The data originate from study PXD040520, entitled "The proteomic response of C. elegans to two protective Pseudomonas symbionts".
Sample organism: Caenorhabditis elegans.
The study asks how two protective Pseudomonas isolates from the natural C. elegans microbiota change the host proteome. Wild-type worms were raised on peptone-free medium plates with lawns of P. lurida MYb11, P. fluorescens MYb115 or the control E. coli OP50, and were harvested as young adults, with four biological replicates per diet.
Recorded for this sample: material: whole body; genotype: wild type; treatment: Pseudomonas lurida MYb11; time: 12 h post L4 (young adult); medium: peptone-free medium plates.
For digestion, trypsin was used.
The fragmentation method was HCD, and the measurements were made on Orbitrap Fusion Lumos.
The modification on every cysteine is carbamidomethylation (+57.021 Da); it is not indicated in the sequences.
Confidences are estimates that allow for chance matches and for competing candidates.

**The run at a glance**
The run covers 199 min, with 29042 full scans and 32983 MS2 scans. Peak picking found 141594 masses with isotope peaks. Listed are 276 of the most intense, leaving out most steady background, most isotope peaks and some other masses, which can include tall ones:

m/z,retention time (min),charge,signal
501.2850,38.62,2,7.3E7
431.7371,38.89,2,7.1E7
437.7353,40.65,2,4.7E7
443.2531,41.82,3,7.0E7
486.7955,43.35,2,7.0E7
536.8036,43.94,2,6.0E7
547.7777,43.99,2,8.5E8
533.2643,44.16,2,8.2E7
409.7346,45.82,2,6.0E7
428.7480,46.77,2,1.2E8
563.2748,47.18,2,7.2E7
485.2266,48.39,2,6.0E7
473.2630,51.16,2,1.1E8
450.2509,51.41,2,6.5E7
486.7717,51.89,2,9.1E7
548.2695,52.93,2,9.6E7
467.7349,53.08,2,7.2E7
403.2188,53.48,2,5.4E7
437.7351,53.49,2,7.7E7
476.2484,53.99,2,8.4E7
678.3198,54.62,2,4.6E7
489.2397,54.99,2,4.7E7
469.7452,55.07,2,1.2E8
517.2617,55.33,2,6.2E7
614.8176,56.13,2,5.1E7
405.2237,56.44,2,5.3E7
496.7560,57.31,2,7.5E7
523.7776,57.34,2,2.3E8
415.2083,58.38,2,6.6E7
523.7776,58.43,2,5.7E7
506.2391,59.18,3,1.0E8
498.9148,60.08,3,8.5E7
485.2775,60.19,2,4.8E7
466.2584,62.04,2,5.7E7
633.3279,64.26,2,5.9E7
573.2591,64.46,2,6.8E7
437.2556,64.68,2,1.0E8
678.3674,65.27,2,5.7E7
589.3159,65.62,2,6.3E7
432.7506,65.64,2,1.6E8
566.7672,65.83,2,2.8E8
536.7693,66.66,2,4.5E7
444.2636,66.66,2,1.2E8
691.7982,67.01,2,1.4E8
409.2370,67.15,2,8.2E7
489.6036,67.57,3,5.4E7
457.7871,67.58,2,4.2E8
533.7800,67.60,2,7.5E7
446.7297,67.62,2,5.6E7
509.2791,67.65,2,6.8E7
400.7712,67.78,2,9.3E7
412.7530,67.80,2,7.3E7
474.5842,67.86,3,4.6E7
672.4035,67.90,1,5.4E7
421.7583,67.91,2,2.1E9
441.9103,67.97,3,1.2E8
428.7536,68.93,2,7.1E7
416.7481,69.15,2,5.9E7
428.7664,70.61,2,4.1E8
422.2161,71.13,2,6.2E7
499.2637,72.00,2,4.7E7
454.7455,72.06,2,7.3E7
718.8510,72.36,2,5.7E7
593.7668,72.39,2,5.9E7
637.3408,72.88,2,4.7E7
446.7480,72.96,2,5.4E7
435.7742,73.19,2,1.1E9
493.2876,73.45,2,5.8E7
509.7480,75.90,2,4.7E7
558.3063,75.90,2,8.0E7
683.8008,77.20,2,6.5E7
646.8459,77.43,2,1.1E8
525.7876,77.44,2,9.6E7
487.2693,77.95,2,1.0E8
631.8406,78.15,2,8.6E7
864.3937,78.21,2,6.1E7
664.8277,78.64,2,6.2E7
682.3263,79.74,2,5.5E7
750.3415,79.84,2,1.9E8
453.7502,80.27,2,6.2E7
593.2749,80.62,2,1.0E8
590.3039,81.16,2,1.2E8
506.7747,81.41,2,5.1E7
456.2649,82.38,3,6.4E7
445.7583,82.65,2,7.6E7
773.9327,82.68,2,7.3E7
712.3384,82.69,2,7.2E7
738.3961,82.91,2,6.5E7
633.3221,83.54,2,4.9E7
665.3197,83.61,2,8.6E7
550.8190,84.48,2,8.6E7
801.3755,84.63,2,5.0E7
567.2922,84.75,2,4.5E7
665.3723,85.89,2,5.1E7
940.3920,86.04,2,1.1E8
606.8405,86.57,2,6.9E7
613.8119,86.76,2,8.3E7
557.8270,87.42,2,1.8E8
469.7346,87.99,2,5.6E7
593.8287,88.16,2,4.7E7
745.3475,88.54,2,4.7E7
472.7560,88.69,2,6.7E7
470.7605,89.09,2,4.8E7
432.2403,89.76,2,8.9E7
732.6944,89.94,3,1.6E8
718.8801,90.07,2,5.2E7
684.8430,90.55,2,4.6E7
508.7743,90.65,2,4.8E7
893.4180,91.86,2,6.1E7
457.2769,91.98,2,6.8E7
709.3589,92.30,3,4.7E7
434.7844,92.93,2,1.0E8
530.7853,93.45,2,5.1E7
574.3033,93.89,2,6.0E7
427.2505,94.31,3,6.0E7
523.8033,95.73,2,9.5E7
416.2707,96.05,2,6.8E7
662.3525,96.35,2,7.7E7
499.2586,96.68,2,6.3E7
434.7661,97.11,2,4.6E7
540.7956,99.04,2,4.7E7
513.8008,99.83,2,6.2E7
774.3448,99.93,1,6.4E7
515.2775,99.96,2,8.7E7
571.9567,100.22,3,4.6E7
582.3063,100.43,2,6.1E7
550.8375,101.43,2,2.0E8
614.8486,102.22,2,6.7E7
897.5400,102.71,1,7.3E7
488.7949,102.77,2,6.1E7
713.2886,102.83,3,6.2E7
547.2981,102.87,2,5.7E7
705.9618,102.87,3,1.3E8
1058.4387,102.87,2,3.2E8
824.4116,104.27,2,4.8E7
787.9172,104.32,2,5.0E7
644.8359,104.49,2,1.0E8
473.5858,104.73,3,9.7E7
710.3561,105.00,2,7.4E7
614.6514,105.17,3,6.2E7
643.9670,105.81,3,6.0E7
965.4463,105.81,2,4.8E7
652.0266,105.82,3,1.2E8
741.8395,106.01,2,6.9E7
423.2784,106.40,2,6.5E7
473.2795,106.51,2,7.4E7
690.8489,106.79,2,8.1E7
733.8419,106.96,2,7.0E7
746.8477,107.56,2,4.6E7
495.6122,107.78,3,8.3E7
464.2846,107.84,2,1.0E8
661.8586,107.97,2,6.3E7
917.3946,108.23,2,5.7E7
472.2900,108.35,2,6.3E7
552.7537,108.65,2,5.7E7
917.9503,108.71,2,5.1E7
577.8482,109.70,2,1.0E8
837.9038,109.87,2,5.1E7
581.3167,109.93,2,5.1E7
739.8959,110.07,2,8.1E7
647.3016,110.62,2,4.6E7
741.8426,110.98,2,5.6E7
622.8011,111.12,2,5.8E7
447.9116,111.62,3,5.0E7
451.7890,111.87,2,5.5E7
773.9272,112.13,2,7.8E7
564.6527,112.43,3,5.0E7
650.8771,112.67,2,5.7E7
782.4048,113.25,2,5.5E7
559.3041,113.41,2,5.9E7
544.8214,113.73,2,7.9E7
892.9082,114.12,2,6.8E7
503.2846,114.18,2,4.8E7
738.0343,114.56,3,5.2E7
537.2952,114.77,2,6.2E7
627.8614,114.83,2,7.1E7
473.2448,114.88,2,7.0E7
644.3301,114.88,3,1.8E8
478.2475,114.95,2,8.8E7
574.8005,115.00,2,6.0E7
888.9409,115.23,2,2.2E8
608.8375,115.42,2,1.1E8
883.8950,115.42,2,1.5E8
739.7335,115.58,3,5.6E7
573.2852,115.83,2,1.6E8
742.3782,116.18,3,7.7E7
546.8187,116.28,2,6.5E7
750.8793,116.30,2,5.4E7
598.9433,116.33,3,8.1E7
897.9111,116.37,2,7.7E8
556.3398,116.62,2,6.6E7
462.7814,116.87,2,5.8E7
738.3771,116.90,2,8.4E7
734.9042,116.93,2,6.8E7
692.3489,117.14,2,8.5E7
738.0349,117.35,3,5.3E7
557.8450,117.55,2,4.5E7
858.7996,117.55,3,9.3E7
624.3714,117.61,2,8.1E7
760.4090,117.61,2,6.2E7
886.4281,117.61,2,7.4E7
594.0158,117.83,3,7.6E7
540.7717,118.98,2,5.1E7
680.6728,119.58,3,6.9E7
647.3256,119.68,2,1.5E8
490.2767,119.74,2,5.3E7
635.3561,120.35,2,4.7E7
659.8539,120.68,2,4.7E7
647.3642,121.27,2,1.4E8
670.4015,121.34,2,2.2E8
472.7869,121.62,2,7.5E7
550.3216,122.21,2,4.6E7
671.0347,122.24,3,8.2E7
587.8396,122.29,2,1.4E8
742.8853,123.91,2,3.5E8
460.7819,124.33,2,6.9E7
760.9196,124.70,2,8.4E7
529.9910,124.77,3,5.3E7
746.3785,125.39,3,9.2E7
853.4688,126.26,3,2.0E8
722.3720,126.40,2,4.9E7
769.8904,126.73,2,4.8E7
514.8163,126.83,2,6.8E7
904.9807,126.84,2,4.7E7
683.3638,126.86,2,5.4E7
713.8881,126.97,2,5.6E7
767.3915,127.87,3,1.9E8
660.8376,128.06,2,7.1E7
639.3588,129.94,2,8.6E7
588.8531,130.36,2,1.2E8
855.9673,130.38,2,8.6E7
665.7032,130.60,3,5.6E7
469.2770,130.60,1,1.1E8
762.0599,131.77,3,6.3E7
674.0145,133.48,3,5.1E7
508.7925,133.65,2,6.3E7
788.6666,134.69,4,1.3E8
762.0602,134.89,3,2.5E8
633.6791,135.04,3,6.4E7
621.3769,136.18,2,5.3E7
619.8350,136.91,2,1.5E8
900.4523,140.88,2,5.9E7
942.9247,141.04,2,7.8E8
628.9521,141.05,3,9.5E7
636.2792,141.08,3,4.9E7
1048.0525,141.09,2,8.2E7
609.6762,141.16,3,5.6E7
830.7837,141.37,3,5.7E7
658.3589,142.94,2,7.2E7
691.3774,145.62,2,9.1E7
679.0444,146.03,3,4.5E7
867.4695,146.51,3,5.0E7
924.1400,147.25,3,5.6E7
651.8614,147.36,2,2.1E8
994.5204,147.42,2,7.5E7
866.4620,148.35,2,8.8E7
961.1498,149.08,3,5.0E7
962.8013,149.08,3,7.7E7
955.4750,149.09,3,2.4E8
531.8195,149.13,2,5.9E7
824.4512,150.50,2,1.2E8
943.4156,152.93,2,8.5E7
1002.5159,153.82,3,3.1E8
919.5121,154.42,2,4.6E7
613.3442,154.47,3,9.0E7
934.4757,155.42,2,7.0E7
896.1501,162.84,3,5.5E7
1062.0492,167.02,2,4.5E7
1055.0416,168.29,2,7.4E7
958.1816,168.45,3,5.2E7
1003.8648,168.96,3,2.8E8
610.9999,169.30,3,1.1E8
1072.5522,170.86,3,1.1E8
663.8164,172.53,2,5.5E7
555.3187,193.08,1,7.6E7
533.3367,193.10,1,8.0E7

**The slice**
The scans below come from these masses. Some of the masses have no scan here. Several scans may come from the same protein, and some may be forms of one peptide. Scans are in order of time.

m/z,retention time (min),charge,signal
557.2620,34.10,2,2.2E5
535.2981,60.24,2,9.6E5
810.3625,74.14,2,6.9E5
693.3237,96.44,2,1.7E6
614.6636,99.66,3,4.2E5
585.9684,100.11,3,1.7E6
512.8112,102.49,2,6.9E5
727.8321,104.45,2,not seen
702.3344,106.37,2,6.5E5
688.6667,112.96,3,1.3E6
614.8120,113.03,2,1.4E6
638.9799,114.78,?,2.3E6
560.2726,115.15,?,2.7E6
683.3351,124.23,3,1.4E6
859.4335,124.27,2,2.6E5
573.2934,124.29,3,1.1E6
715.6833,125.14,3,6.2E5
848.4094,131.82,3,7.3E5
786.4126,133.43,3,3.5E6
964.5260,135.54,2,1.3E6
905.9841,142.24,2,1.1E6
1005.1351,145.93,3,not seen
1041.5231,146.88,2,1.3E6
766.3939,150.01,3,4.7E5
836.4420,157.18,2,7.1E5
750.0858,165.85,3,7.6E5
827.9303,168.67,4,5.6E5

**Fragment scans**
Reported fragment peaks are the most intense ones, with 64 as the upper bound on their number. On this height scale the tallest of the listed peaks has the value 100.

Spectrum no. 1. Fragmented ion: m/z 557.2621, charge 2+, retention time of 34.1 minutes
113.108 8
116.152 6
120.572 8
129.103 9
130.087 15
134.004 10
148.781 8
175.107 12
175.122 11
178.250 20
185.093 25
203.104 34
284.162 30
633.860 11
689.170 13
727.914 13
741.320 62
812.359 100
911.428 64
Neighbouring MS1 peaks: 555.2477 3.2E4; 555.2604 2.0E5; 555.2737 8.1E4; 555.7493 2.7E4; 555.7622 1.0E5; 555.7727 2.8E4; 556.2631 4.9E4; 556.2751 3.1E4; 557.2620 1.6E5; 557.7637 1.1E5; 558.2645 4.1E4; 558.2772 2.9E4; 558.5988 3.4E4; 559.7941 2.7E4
Fragment assignments: 175.12 (y1 +R), 741.32 (y6), 812.36 (y7 +A), 911.43 (y8 +V), 203.10 (b2 +TT), 185.09 (b2-H2O), 284.16 (b3-H2O), 175.11 (a2)
Peptide: TTVASNYSDR
Chance of being right: 90%
Other candidates: nothing close

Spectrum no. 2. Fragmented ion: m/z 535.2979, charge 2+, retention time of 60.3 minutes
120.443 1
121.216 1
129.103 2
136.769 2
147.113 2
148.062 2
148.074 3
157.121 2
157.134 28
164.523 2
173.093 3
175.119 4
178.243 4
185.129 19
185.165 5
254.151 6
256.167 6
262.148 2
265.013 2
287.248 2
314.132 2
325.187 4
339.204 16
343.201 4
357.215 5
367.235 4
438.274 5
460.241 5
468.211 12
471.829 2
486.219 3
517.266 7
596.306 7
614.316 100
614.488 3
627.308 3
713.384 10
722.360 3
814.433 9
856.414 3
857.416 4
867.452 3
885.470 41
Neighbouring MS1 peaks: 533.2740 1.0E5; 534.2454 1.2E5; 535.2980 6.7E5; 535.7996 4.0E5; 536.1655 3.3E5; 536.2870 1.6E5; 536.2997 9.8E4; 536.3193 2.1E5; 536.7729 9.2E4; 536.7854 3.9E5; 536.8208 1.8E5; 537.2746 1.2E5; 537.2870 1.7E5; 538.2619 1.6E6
Fragment assignments: 147.11 (y1 +K), 460.24 (y4 +PTD), 517.27 (y5 +G), 614.32 (y6 +P), 713.38 (y7 +V), 814.43 (y8 +T), 885.47 (y9 +A), 185.13 (b2 +AI), 256.17 (b3 +A), 357.22 (b4 +T), 129.10 (y1-H2O), 596.31 (y6-H2O), 867.45 (y9-H2O), 339.20 (b4-H2O), 438.27 (b5-H2O), 157.13 (a2), 173.09 (int(AT)), 254.15 (int(VPG)), 468.21 (int(PGPTD))
Peptide: AIATVPGPTDK
Chance of being right: 99%
Other candidates: nothing close

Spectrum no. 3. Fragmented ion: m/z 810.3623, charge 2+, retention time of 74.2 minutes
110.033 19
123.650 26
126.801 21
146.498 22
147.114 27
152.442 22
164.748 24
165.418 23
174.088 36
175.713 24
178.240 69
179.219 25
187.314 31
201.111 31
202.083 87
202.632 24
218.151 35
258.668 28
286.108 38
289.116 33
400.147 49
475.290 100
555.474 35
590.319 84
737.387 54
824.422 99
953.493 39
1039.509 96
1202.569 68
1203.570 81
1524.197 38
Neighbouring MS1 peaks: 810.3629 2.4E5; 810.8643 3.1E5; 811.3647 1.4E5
Fragment assignments: -
Peptide: unidentified

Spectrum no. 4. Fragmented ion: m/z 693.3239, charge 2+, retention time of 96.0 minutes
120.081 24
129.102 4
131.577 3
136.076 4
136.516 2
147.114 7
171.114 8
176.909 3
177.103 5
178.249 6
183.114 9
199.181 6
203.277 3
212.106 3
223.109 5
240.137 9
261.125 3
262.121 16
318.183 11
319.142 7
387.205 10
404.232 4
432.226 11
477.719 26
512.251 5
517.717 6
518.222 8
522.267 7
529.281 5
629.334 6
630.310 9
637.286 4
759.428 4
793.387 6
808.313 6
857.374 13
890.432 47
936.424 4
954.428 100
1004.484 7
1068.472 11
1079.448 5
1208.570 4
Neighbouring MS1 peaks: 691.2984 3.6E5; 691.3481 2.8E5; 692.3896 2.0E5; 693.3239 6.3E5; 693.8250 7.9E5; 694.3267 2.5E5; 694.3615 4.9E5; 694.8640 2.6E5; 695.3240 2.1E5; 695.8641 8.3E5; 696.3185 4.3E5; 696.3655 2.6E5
Fragment assignments: 147.11 (y1 +K), 522.27 (y4 +M[Oxidation]VE), 637.29 (y5 +D), 857.37 (y7 +YG), 954.43 (y8 +P), 477.72 (y8^2), 1068.47 (y9 +N), 171.11 (b2 +LG), 318.18 (b3 +F), 432.23 (b4 +N), 529.28 (b5 +P), 129.10 (y1-H2O), 630.31 (y6-CH4SO), 890.43 (y8-CH4SO), 936.42 (y8-H2O), 1208.57 (y11-CH4SO), 512.25 (b5-NH3), 404.23 (a4), 212.11 (int(NP)), 261.13 (int(PY)), 262.12 (int(FN)), 319.14 (int(GFN)), 120.08 (immonium F), 136.08 (immonium Y)
Peptide: LGFNPYGDM[Oxidation]VEK
Chance of being right: 99%
Other candidates: nothing close

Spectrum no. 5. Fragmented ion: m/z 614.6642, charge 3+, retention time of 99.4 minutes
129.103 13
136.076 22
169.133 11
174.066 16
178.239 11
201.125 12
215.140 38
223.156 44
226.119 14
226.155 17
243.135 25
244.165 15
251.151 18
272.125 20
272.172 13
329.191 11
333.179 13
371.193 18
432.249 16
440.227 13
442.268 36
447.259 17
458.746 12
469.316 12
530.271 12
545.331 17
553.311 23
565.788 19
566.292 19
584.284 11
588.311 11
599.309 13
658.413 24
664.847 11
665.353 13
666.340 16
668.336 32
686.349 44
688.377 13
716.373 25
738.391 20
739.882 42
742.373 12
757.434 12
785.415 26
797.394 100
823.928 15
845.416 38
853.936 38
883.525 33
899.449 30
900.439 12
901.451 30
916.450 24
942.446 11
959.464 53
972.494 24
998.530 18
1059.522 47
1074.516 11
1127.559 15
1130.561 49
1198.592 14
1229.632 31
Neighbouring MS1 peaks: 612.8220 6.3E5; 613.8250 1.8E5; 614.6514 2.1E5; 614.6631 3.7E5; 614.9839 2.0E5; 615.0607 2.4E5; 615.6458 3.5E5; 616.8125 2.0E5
Fragment assignments: 333.18 (y3 +GEK), 432.25 (y4 +V), 545.33 (y5 +I), 658.41 (y6 +L), 883.53 (y8 +PQ), 442.27 (y8^2), 440.23 (b4), 553.31 (b5 +I), 716.37 (b6 +Y), 845.42 (b7 +E), 959.46 (b8 +N), 129.10 (y1-H2O), 942.45 (b8-NH3), 584.28 (b10-NH3^2), 688.38 (a6), 136.08 (immonium Y)
Peptide: RPGEIYENPQLIVGEK
Chance of being right: 99%
Other candidates: nothing close
Probably mixed in: IEGDVVVASAYSHELPR (3+, m/z 614.65): 243.14 (b2), 272.17 (y2), 738.39 (y6), 901.45 (y7), 972.49 (y8), 1059.52 (y9), 1130.56 (y10), 1229.63 (y11)

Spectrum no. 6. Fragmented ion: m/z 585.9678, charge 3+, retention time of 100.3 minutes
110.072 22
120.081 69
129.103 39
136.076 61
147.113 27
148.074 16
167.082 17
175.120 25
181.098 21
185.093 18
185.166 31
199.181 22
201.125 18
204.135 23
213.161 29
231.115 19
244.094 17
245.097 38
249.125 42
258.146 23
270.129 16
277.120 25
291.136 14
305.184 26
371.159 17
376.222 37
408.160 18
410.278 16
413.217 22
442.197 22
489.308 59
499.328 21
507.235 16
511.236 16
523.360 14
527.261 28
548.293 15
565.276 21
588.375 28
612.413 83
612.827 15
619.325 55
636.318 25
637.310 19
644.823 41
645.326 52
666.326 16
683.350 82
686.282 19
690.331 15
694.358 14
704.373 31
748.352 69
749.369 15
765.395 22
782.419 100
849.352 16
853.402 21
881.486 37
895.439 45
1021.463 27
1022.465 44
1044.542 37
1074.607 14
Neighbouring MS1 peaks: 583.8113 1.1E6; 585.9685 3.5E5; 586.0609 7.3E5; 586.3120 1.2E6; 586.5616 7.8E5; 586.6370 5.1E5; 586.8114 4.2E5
Fragment assignments: 147.11 (y1 +K), 204.14 (y2 +G), 305.18 (y3 +T), 376.22 (y4 +A), 489.31 (y5 +I), 588.38 (y6 +V), 694.36 (b6), 1021.46 (b9 +PDD), 511.24 (b9^2), 129.10 (y1-H2O), 1044.54 (y10-H2O), 199.18 (a2), 110.07 (immonium H), 120.08 (immonium F)
Peptide: ILQHDSPDDFVIATGK
Chance of being right: 99%
Other candidates: nothing close
Probably mixed in: KVIISAPSADAPM[Oxidation]YVVGVNHEK (4+, m/z 586.06): 413.22 (y3), 527.26 (y4), 612.41 (b6), 683.35 (y6), 782.42 (y7), 881.49 (y8)

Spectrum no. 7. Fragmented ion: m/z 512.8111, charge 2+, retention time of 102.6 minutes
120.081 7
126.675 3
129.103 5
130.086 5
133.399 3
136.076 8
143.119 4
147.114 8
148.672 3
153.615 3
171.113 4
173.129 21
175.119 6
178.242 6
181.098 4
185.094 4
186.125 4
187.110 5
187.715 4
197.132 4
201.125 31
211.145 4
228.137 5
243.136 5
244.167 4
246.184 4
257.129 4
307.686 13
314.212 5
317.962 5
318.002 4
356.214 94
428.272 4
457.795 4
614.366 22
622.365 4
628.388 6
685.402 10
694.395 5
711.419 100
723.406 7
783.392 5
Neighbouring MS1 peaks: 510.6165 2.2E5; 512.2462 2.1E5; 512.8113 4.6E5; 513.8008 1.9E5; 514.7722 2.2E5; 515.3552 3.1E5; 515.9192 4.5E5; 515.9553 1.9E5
Fragment assignments: 175.12 (y1 +R), 614.37 (y5), 307.69 (y5^2), 711.42 (y6 +P), 356.21 (y6^2), 201.13 (b2 +SL), 314.21 (b3 +I), 694.40 (y6-NH3), 173.13 (a2), 211.15 (int(IP))
Peptide: SLIPPLTQR
Chance of being right: 98%
Other candidates: nothing close

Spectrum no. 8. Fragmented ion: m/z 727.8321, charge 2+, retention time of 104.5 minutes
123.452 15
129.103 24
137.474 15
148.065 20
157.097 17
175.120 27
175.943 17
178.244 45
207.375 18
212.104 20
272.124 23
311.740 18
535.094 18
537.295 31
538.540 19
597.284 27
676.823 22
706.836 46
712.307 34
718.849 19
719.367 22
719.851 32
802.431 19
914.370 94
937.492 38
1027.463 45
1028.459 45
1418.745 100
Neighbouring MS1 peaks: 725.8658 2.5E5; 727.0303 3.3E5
Fragment assignments: 175.12 (y1 +R), 597.28 (y4 +VCY), 712.31 (y5 +D), 914.37 (y7 +SD), 1027.46 (y8 +I), 157.10 (b2 +GV), 129.10 (a2), 272.12 (int(VGD)), 1028.46 (y8 M+1)
Peptide: GVGDVISDDVCYR
Chance of being right: 99%
Other candidates: nothing close

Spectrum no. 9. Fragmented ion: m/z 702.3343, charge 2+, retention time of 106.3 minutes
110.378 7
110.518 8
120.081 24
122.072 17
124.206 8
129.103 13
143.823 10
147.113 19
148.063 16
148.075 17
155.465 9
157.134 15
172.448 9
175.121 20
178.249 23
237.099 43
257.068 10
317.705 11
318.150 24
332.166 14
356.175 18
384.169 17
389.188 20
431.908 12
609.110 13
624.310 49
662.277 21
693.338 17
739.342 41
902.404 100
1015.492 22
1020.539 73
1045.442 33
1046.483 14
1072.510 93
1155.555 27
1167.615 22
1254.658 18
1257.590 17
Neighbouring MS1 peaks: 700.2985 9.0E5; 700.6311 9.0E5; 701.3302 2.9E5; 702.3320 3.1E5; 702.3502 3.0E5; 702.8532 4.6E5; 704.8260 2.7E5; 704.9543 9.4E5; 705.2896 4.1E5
Fragment assignments: 175.12 (y1 +R), 624.31 (y5), 739.34 (y6 +D), 902.40 (y7 +Y), 1015.49 (y8 +I), 1072.51 (y9 +G), 332.17 (b3 +ALM[Oxidation]), 389.19 (b4 +G), 1155.56 (y10-CH4SO), 157.13 (a2), 693.34 (precursor-H2O^2), 318.15 (int(LM[Oxidation]G)), 120.08 (immonium F)
Peptide: ALM[Oxidation]GIYDQFSSR
Chance of being right: 99%
Other candidates: nothing close

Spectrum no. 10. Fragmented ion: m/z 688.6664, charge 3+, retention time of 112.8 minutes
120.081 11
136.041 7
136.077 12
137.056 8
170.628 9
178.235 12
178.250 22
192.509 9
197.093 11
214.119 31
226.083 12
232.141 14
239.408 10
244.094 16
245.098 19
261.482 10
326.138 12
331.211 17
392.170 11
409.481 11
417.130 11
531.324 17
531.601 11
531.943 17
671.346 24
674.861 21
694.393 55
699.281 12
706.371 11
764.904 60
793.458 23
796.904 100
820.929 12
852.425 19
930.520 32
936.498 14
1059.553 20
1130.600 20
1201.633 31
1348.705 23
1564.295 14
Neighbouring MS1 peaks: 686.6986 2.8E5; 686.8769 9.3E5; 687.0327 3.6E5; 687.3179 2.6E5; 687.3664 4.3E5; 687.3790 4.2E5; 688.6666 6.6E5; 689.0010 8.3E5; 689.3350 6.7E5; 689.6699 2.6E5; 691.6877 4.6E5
Fragment assignments: 232.14 (y2 +GR), 331.21 (y3 +V), 531.32 (y5 +SI), 694.39 (y6 +Y), 793.46 (y7 +V), 930.52 (y8 +H), 1059.55 (y9 +E), 1130.60 (y10 +A), 1201.63 (y11 +A), 1348.71 (y12 +F), 674.86 (y12^2), 796.90 (y14^2 +PM[Oxidation]), 214.12 (b2 +VN), 764.90 (y14-CH4SO^2), 852.43 (y15-H2O^2), 197.09 (b2-NH3), 326.14 (b3-NH3), 226.08 (int(NE-H2O)), 244.09 (int(NE)), 245.10 (int(PM[Oxidation])), 120.08 (immonium F), 136.08 (immonium Y)
Peptide: VNEEPM[Oxidation]FAAEHVYSIVGR
Chance of being right: 99%
Other candidates: nothing close

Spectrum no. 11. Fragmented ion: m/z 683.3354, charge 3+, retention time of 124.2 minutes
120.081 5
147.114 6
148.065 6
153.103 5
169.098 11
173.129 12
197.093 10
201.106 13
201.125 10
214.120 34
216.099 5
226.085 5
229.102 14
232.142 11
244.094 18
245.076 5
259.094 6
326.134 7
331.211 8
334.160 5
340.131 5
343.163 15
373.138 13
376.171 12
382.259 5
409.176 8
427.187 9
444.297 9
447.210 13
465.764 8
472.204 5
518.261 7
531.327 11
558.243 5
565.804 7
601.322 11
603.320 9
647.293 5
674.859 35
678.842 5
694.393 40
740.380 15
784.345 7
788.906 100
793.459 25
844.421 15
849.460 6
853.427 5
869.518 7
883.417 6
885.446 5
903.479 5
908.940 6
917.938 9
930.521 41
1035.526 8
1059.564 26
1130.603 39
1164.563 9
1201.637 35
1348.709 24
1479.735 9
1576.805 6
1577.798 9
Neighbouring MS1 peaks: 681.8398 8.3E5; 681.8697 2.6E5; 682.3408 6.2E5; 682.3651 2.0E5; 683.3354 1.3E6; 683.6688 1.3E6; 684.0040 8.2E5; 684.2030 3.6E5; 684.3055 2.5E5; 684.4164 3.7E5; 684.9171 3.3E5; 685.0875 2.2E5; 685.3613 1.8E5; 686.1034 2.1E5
Compared with scan 10, this peptide measures about 15.99 Da lighter. The peaks in common include that scan's y6, y7, y8, y9, y10, y11, y12 and y12^2. Shifted by that mass, divided by the ion's charge: scan 10's y14^2 to 788.91.
Fragment assignments: 232.14 (y2 +GR), 331.21 (y3 +V), 444.30 (y4 +I), 531.33 (y5 +S), 694.39 (y6 +Y), 793.46 (y7 +V), 930.52 (y8 +H), 465.76 (y8^2), 1059.56 (y9 +E), 1130.60 (y10 +A), 565.80 (y10^2), 1201.64 (y11 +A), 601.32 (y11^2), 1348.71 (y12 +F), 674.86 (y12^2), 1479.74 (y13 +M), 740.38 (y13^2), 1576.81 (y14 +P), 788.91 (y14^2), 853.43 (y15^2 +E), 214.12 (b2 +VN), 343.16 (b3 +E), 472.20 (b4 +E), 908.94 (b16^2), 844.42 (y15-H2O^2), 197.09 (b2-NH3), 326.13 (b3-NH3), 173.13 (int(SI-CO)), 201.11 (int(PM-CO)), 201.13 (int(SI)), 216.10 (int(NE-CO)), 226.09 (int(NE-H2O)), 229.10 (int(PM)), 244.09 (int(NE)), 259.09 (int(EE)), 373.14 (int(NEE)), 376.17 (int(PMF)), 447.21 (int(PMFA)), 647.29 (int(PMFAAE)), 120.08 (immonium F), 1577.80 (y14 M+1)
Peptide: VNEEPMFAAEHVYSIVGR
Chance of being right: 99%
Other candidates: nothing close

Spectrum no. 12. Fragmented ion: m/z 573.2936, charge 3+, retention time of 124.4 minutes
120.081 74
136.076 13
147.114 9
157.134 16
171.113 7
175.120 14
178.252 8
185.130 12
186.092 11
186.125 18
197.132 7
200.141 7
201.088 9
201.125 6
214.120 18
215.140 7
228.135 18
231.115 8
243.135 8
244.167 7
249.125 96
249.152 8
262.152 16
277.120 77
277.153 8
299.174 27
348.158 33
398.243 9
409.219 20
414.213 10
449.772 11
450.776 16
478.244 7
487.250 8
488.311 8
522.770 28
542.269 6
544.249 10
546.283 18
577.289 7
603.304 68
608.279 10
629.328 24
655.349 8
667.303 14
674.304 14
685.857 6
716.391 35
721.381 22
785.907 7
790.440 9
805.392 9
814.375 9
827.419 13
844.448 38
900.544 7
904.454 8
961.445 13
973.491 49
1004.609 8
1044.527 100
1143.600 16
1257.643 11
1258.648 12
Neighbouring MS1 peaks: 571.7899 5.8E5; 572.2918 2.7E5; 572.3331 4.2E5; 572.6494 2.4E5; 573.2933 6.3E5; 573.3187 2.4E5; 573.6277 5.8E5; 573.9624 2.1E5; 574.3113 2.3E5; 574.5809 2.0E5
Fragment assignments: 175.12 (y1 +R), 262.15 (y2 +S), 409.22 (y3 +F), 546.28 (y4 +H), 603.30 (y5 +G), 716.39 (y6 +I), 844.45 (y7 +Q), 973.49 (y8 +E), 487.25 (y8^2), 1044.53 (y9 +A), 522.77 (y9^2), 1143.60 (y10 +V), 1257.64 (y11 +N), 629.33 (y11^2), 721.38 (y13^2 +AL), 785.91 (y14^2 +E), 277.12 (b2 +FE), 348.16 (b3 +A), 827.42 (y7-NH3), 414.21 (y7-NH3^2), 478.24 (y8-H2O^2), 249.13 (a2), 157.13 (int(AL-CO)), 171.11 (int(VA)), 185.13 (int(AL)), 186.13 (int(NV-CO)), 200.14 (int(LN-CO)), 201.09 (int(EA)), 214.12 (int(NV)), 228.14 (int(LN)), 299.17 (int(ALN)), 398.24 (int(ALNV)), 120.08 (immonium F), 1258.65 (y11 M+1)
Peptide: FEALNVAEQIGHFSR
Chance of being right: 99%
Other candidates: nothing close

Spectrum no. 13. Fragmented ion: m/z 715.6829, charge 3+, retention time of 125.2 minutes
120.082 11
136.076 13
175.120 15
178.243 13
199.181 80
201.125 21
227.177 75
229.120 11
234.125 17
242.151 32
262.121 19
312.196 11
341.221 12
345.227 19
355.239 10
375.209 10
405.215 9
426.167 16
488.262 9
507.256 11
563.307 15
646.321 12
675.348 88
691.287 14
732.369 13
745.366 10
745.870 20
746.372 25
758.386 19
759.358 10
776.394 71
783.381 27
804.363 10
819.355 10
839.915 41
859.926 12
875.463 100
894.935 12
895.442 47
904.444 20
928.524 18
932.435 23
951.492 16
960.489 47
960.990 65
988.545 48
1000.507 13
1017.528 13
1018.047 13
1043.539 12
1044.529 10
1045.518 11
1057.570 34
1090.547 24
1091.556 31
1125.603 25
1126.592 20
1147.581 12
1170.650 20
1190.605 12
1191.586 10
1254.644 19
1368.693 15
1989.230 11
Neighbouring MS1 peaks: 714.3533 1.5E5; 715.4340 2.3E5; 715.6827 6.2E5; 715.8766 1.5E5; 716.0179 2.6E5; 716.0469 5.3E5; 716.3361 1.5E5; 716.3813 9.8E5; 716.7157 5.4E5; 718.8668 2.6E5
Fragment assignments: 175.12 (y1 +R), 345.23 (y3 +IG), 646.32 (y6 +ADD), 783.38 (y7 +H), 1043.54 (y9 +FL), 1190.61 (y10 +F), 745.37 (y13^2 +GQN), 894.94 (y16^2 +ADI), 229.12 (b2 +VE), 201.13 (a2), 120.08 (immonium F)
Peptide: VEQADIGQNFFLHADDIGR
Chance of being right: 90%
Other candidates: nothing close
Probably mixed in: ILLQYFNEHIVTPATSGSR (3+, m/z 716.05): 227.18 (b2), 507.26 (y5), 675.35 (y7), 776.39 (y8), 875.46 (y9), 988.55 (y10), 1125.60 (y11), 1368.69 (y13)

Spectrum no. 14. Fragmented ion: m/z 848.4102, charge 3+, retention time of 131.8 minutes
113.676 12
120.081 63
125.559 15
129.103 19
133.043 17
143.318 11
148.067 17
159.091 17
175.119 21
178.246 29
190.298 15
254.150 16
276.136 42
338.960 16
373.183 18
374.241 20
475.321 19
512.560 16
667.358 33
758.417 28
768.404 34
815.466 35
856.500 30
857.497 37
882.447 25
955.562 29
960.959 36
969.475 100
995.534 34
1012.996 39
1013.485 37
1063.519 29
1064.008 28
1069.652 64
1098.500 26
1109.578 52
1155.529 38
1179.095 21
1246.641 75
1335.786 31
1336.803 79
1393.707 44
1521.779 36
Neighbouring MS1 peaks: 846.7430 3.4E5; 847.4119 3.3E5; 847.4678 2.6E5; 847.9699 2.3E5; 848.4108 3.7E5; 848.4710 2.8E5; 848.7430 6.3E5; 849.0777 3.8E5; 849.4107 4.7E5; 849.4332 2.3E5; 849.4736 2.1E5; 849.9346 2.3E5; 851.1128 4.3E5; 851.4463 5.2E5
Fragment assignments: 175.12 (y1 +R), 667.36 (y5), 768.40 (y6 +T), 882.45 (y7 +N), 995.53 (y8 +L), 1109.58 (y9 +N), 1246.64 (y10 +H), 1393.71 (y11 +F), 1521.78 (y12 +Q), 969.48 (y16^2), 1013.00 (y17^2 +S), 1063.52 (y18^2 +T), 276.14 (b3 +GAF), 960.96 (y16-NH3^2), 120.08 (immonium F)
Peptide: GAFAATSPSMTQFHNLNTPFFTR
Chance of being right: 99%
Other candidates: nothing close

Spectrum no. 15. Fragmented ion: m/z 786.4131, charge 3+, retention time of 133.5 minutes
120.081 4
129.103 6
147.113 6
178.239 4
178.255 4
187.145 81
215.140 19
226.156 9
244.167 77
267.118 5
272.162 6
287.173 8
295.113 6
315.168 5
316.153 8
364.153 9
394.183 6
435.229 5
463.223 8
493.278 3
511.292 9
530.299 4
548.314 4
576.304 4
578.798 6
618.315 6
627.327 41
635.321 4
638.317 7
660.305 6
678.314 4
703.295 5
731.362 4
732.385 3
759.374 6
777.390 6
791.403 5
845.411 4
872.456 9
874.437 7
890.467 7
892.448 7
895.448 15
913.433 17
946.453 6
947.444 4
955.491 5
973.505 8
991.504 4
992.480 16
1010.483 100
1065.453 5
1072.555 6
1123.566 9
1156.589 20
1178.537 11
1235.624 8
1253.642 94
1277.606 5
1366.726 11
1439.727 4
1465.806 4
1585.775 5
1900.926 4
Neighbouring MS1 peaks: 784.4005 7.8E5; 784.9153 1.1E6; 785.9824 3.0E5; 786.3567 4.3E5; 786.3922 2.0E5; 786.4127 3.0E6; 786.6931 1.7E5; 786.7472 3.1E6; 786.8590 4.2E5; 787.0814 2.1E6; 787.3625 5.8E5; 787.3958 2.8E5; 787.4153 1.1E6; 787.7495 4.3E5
Fragment assignments: 147.11 (y1 +K), 244.17 (y2 +P), 731.36 (y6), 845.41 (y7 +N), 946.45 (y8 +T), 1156.59 (y10 +PL), 578.80 (y10^2), 1253.64 (y11 +P), 627.33 (y11^2), 1366.73 (y12 +L), 1465.81 (y13 +V), 215.14 (b2 +TI), 272.16 (b3 +G), 892.45 (b9), 991.50 (b10 +V), 129.10 (y1-H2O), 226.16 (y2-H2O), 1235.62 (y11-H2O), 618.32 (y11-H2O^2), 511.29 (b6-H2O), 874.44 (b9-H2O), 973.51 (b10-H2O), 187.15 (a2), 315.17 (int(GTGV)), 316.15 (int(TDV)), 364.15 (int(FTD)), 463.22 (int(VFTD)), 638.32 (int(PPLTND)), 120.08 (immonium F)
Peptide: TIGTGVFTDVLPPLTNDEKDPK
Chance of being right: 99%
Other candidates: nothing close

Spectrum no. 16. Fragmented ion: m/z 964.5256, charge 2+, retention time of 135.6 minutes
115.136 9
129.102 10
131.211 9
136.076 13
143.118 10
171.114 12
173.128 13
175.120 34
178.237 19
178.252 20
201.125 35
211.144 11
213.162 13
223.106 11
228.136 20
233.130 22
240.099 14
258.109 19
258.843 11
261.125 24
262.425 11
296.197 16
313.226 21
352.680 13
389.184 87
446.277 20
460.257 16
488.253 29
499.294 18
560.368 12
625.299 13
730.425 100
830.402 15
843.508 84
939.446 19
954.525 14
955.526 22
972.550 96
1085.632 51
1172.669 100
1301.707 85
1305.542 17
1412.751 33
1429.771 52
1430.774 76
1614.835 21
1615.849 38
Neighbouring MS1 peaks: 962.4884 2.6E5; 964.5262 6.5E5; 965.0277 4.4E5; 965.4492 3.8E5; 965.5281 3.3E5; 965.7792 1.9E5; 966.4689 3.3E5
Fragment assignments: 175.12 (y1 +R), 446.28 (y4 +SAL), 730.43 (y7 +GNL), 843.51 (y8 +L), 972.55 (y9 +E), 1085.63 (y10 +I), 1172.67 (y11 +S), 1301.71 (y12 +E), 1429.77 (y13 +Q), 201.13 (b2 +IS), 499.29 (b5 +LGQ), 1412.75 (y13-NH3), 296.20 (b3-H2O), 173.13 (a2), 955.53 (precursor-H2O^2), 143.12 (int(LG-CO)), 171.11 (int(LG)), 228.14 (int(NL)), 240.10 (int(QE-H2O)), 258.11 (int(QE)), 1430.77 (y13 M+1)
Peptide: ISLGQQESIELGNLSALR
Chance of being right: 99%
Other candidates: nothing close

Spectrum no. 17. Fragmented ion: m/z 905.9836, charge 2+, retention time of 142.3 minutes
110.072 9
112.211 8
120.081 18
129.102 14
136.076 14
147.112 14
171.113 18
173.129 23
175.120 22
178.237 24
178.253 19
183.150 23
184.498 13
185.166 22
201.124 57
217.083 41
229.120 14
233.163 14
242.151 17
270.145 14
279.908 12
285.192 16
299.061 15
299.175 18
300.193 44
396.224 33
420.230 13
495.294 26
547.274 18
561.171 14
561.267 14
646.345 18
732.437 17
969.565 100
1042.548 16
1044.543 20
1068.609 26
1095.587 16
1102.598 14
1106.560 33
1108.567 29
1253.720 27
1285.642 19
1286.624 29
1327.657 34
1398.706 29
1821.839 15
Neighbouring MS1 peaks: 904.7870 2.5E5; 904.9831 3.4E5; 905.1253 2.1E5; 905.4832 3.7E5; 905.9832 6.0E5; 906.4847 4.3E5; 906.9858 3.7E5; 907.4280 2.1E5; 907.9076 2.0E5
Fragment assignments: 147.11 (y1 +K), 547.27 (y5), 646.35 (y6 +V), 1327.66 (y12), 1398.71 (y13 +A), 201.12 (b2 +SL), 300.19 (b3 +V), 129.10 (y1-H2O), 173.13 (a2), 242.15 (int(LAG)), 120.08 (immonium F), 136.08 (immonium Y)
Peptide: SLVLAGVQSFYVVDDAK
Chance of being right: 90%
Other candidates: nothing close

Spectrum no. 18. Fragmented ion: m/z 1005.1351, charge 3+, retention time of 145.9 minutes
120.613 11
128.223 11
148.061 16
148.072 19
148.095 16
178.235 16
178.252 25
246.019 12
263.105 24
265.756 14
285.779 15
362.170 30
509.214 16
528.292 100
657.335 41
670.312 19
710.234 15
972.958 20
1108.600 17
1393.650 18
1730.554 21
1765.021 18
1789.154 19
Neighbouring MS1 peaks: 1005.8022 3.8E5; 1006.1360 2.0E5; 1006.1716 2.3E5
Fragment assignments: 528.29 (y4), 657.34 (y5 +E), 1393.65 (y11), 263.11 (b2 +DF), 362.17 (b3 +V), 509.21 (b4 +M[Oxidation])
Peptide: DFVM[Oxidation]PGESAEVELSLNSQM[Oxidation]FIEPQQR
Chance of being right: 60%
Other candidates: nothing close

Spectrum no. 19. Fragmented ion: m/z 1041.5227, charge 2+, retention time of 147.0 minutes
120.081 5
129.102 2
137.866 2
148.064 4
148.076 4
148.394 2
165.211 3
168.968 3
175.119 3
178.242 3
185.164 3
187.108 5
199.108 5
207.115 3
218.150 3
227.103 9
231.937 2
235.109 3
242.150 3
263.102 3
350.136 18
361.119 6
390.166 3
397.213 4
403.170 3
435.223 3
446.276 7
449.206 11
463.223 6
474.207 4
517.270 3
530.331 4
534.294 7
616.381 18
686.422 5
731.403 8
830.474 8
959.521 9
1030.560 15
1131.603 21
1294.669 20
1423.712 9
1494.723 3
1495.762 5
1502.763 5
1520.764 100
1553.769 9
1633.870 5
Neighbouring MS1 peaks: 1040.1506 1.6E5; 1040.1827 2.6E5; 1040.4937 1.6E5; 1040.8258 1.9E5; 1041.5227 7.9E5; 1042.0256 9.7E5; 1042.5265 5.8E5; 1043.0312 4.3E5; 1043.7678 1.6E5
Fragment assignments: 175.12 (y1 +R), 446.28 (y4 +GTL), 616.38 (y6 +AV), 731.40 (y7 +D), 830.47 (y8 +V), 959.52 (y9 +E), 1030.56 (y10 +A), 1131.60 (y11 +T), 1294.67 (y12 +Y), 1423.71 (y13 +E), 1520.76 (y14 +P), 187.11 (b2 +VS), 449.21 (b4 +FD), 1502.76 (y14-H2O), 199.11 (int(PE-CO)), 207.12 (int(SF-CO)), 227.10 (int(PE)), 235.11 (int(SF)), 263.10 (int(FD)), 350.14 (int(SFD)), 390.17 (int(PEY)), 463.22 (int(SFDL)), 120.08 (immonium F)
Peptide: VSFDLPEYTAEVDAVGTLR
Chance of being right: 99%
Other candidates: nothing close

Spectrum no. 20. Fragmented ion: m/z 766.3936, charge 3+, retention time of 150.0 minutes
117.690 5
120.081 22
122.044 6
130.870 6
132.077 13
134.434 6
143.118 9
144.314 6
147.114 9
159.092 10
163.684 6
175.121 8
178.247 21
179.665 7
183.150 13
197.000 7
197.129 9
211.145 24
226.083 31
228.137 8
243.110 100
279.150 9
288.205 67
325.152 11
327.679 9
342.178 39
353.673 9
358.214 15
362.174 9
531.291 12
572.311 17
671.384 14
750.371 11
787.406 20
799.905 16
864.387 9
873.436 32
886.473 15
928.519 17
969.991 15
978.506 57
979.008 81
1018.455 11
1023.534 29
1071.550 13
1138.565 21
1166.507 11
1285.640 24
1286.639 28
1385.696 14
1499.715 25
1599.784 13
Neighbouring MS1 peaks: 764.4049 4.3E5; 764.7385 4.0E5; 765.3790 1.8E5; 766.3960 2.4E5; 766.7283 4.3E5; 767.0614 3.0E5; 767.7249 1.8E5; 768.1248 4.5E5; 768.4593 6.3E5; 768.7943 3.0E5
Fragment assignments: 175.12 (y1 +R), 288.21 (y2 +I), 531.29 (y5 +AGD), 787.41 (y7 +QQ), 886.47 (y8 +V), 1023.53 (y9 +H), 1138.57 (y10 +D), 1285.64 (y11 +F), 1499.72 (y13 +DV), 750.37 (y13^2), 799.91 (y14^2 +V), 873.44 (y15^2 +F), 978.51 (y17^2 +PL), 243.11 (b2 +NQ), 342.18 (b3 +V), 969.99 (y17-NH3^2), 226.08 (b2-NH3), 325.15 (b3-NH3), 183.15 (int(PL-CO)), 197.13 (int(VP)), 211.15 (int(PL)), 358.21 (int(PLF)), 362.17 (int(FVD)), 572.31 (int(PLFVD)), 120.08 (immonium F), 979.01 (y17^2 M+1), 1286.64 (y11 M+1)
Peptide: NQVPLFVDVFDHVQQAGDIR
Chance of being right: 99%
Other candidates: nothing close

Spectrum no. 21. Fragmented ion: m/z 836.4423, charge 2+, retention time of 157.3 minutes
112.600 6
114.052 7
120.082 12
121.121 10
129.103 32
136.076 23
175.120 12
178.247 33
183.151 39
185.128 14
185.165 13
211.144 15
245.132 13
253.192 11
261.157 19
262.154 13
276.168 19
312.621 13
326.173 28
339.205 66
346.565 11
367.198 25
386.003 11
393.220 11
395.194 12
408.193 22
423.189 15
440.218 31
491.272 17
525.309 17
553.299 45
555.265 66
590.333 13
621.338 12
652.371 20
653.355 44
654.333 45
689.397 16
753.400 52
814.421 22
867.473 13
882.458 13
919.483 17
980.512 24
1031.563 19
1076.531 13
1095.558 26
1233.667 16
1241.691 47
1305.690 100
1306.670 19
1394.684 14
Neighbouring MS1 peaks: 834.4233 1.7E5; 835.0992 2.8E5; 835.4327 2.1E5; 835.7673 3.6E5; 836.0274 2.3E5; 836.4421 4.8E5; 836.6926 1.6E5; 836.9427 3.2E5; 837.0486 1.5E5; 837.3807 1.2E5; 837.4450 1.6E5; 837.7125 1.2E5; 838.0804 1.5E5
Fragment assignments: 261.16 (y2 +NK), 408.19 (y3 +M[Oxidation]), 555.27 (y4 +F), 654.33 (y5 +V), 753.40 (y6 +V), 980.51 (y8 +NI), 1095.56 (y9 +D), 1305.69 (y11 +PL), 653.36 (y11^2), 367.20 (b4), 919.48 (b9), 129.10 (y1-H2O), 590.33 (y5-CH4SO), 689.40 (y6-CH4SO), 1031.56 (y9-CH4SO), 1241.69 (y11-CH4SO), 339.21 (a4), 326.17 (int(PLD)), 440.22 (int(PLDN)), 553.30 (int(PLDNI)), 652.37 (int(PLDNIV)), 120.08 (immonium F)
Peptide: [Gln->pyro-Glu]-QVGVPLDNIVVFM[Oxidation]NK
Chance of being right: 99%
Other candidates: nothing close

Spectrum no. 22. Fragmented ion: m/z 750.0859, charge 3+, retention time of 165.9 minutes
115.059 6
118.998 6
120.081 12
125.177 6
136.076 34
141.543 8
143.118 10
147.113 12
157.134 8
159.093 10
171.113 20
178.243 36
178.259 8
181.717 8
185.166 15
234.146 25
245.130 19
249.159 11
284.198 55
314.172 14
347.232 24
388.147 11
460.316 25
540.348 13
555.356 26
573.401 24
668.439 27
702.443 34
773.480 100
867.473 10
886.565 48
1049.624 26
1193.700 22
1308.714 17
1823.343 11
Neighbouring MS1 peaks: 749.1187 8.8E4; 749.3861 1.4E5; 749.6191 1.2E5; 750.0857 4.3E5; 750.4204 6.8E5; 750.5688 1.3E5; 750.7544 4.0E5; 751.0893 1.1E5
Fragment assignments: 147.11 (y1 +K), 234.15 (y2 +S), 347.23 (y3 +L), 460.32 (y4 +L), 573.40 (y5 +L), 702.44 (y6 +E), 773.48 (y7 +A), 886.57 (y8 +L), 1049.62 (y9 +Y), 1193.70 (y11 +GS), 1308.71 (y12 +D), 171.11 (b2 +VA), 284.20 (b3 +L), 555.36 (b6 +ITG), 668.44 (b7 +I), 143.12 (a2), 314.17 (int(LAE)), 388.15 (int(SGQD)), 136.08 (immonium Y)
Peptide: VALITGISGQDGSYLAELLLSK
Chance of being right: 99%
Other candidates: nothing close

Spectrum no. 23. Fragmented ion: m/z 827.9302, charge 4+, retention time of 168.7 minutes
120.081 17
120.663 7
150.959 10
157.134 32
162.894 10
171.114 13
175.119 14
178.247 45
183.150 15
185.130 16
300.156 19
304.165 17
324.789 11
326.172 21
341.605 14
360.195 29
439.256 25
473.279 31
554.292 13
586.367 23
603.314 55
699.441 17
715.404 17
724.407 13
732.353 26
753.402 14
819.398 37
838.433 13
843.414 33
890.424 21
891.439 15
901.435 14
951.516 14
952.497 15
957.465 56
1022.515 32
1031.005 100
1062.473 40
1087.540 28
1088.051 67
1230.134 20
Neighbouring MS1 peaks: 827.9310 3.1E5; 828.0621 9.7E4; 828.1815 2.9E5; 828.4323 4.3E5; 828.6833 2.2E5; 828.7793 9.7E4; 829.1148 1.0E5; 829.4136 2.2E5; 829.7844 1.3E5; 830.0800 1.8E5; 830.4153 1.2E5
Fragment assignments: 175.12 (y1 +R), 304.17 (y2 +E), 603.31 (y5 +GLE), 732.35 (y6 +E), 819.40 (y7 +S), 890.42 (y8 +A), 1062.47 (y10 +GD), 843.41 (y15^2), 957.47 (y17^2 +ID), 1031.01 (y18^2 +F), 1087.54 (y19^2 +L), 185.13 (b2 +AI), 300.16 (b3 +D), 157.13 (a2), 171.11 (int(LG)), 326.17 (int(IDP)), 439.26 (int(IDPI)), 120.08 (immonium F), 1088.05 (y19^2 M+1)
Peptide: AIDPIIDLGNLLFIDREPIQGDASEGLEER
Chance of being right: 90%
Other candidates: nothing close

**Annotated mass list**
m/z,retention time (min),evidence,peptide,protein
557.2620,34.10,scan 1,TTVASNYSDR,let-711
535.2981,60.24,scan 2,AIATVPGPTDK,let-711
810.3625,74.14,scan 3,unlabelled,-
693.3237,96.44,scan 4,LGFNPYGDM[Oxidation]VEK,tufm-1
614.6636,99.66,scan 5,RPGEIYENPQLIVGEK,clp-7
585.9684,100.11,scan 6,ILQHDSPDDFVIATGK,bre-1
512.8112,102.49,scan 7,SLIPPLTQR,let-711
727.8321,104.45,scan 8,GVGDVISDDVCYR,ula-1
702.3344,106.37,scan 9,ALM[Oxidation]GIYDQFSSR,let-711
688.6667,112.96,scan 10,VNEEPM[Oxidation]FAAEHVYSIVGR,tufm-1
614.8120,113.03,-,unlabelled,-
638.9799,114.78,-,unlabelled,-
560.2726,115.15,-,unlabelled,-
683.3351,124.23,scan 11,VNEEPMFAAEHVYSIVGR,tufm-1
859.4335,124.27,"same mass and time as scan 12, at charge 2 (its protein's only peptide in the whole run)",FEALNVAEQIGHFSR,ech-2 (rests on one peptide)
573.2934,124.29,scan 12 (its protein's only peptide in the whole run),FEALNVAEQIGHFSR,ech-2 (rests on one peptide)
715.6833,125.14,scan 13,VEQADIGQNFFLHADDIGR,ula-1
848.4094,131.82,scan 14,GAFAATSPSMTQFHNLNTPFFTR,C12D12.1
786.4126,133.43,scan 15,TIGTGVFTDVLPPLTNDEKDPK,tufm-1
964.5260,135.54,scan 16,ISLGQQESIELGNLSALR,bre-1
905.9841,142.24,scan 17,SLVLAGVQSFYVVDDAK,ula-1
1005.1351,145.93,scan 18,DFVM[Oxidation]PGESAEVELSLNSQM[Oxidation]FIEPQQR (uncertain),"tufm-1, if the peptide is right"
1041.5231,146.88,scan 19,VSFDLPEYTAEVDAVGTLR,bre-1 (or a close relative)
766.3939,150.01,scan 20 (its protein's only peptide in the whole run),NQVPLFVDVFDHVQQAGDIR,mma-1 (rests on one peptide)
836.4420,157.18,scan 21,[Gln->pyro-Glu]-QVGVPLDNIVVFM[Oxidation]NK,tufm-1
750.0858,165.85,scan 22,VALITGISGQDGSYLAELLLSK,bre-1
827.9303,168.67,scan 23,AIDPIIDLGNLLFIDREPIQGDASEGLEER,rrsr-1

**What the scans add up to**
- Scans 1, 2, 7 and 9: 4 peptides of CCR4-NOT transcription complex subunit let-711 (let-711, Q20937). These scans cover residues 930-938, 1366-1375 and 1776-1798 of its 2641 residues.
- Scans 4, 10, 11, 15 and 21: 4 peptides of Elongation factor Tu, mitochondrial (tufm-1, G5ECM6). These scans cover residues 163-177, 249-266, 428-449 and 462-473 of its 496 residues. Scan 18 may belong here too.
- Scans 6, 16, 19 and 22: 4 peptides of GDP-mannose 4,6 dehydratase 1 (bre-1, Q18801). These scans cover residues 52-73, 144-162, 258-275 and 290-305 of its 399 residues. 1 of the peptides could also come from a close relative.
- Scans 8, 13 and 17: 3 peptides of NEDD8-activating enzyme E1 regulatory subunit (ula-1, Q18217). These scans cover residues 45-80 and 364-376 of its 541 residues.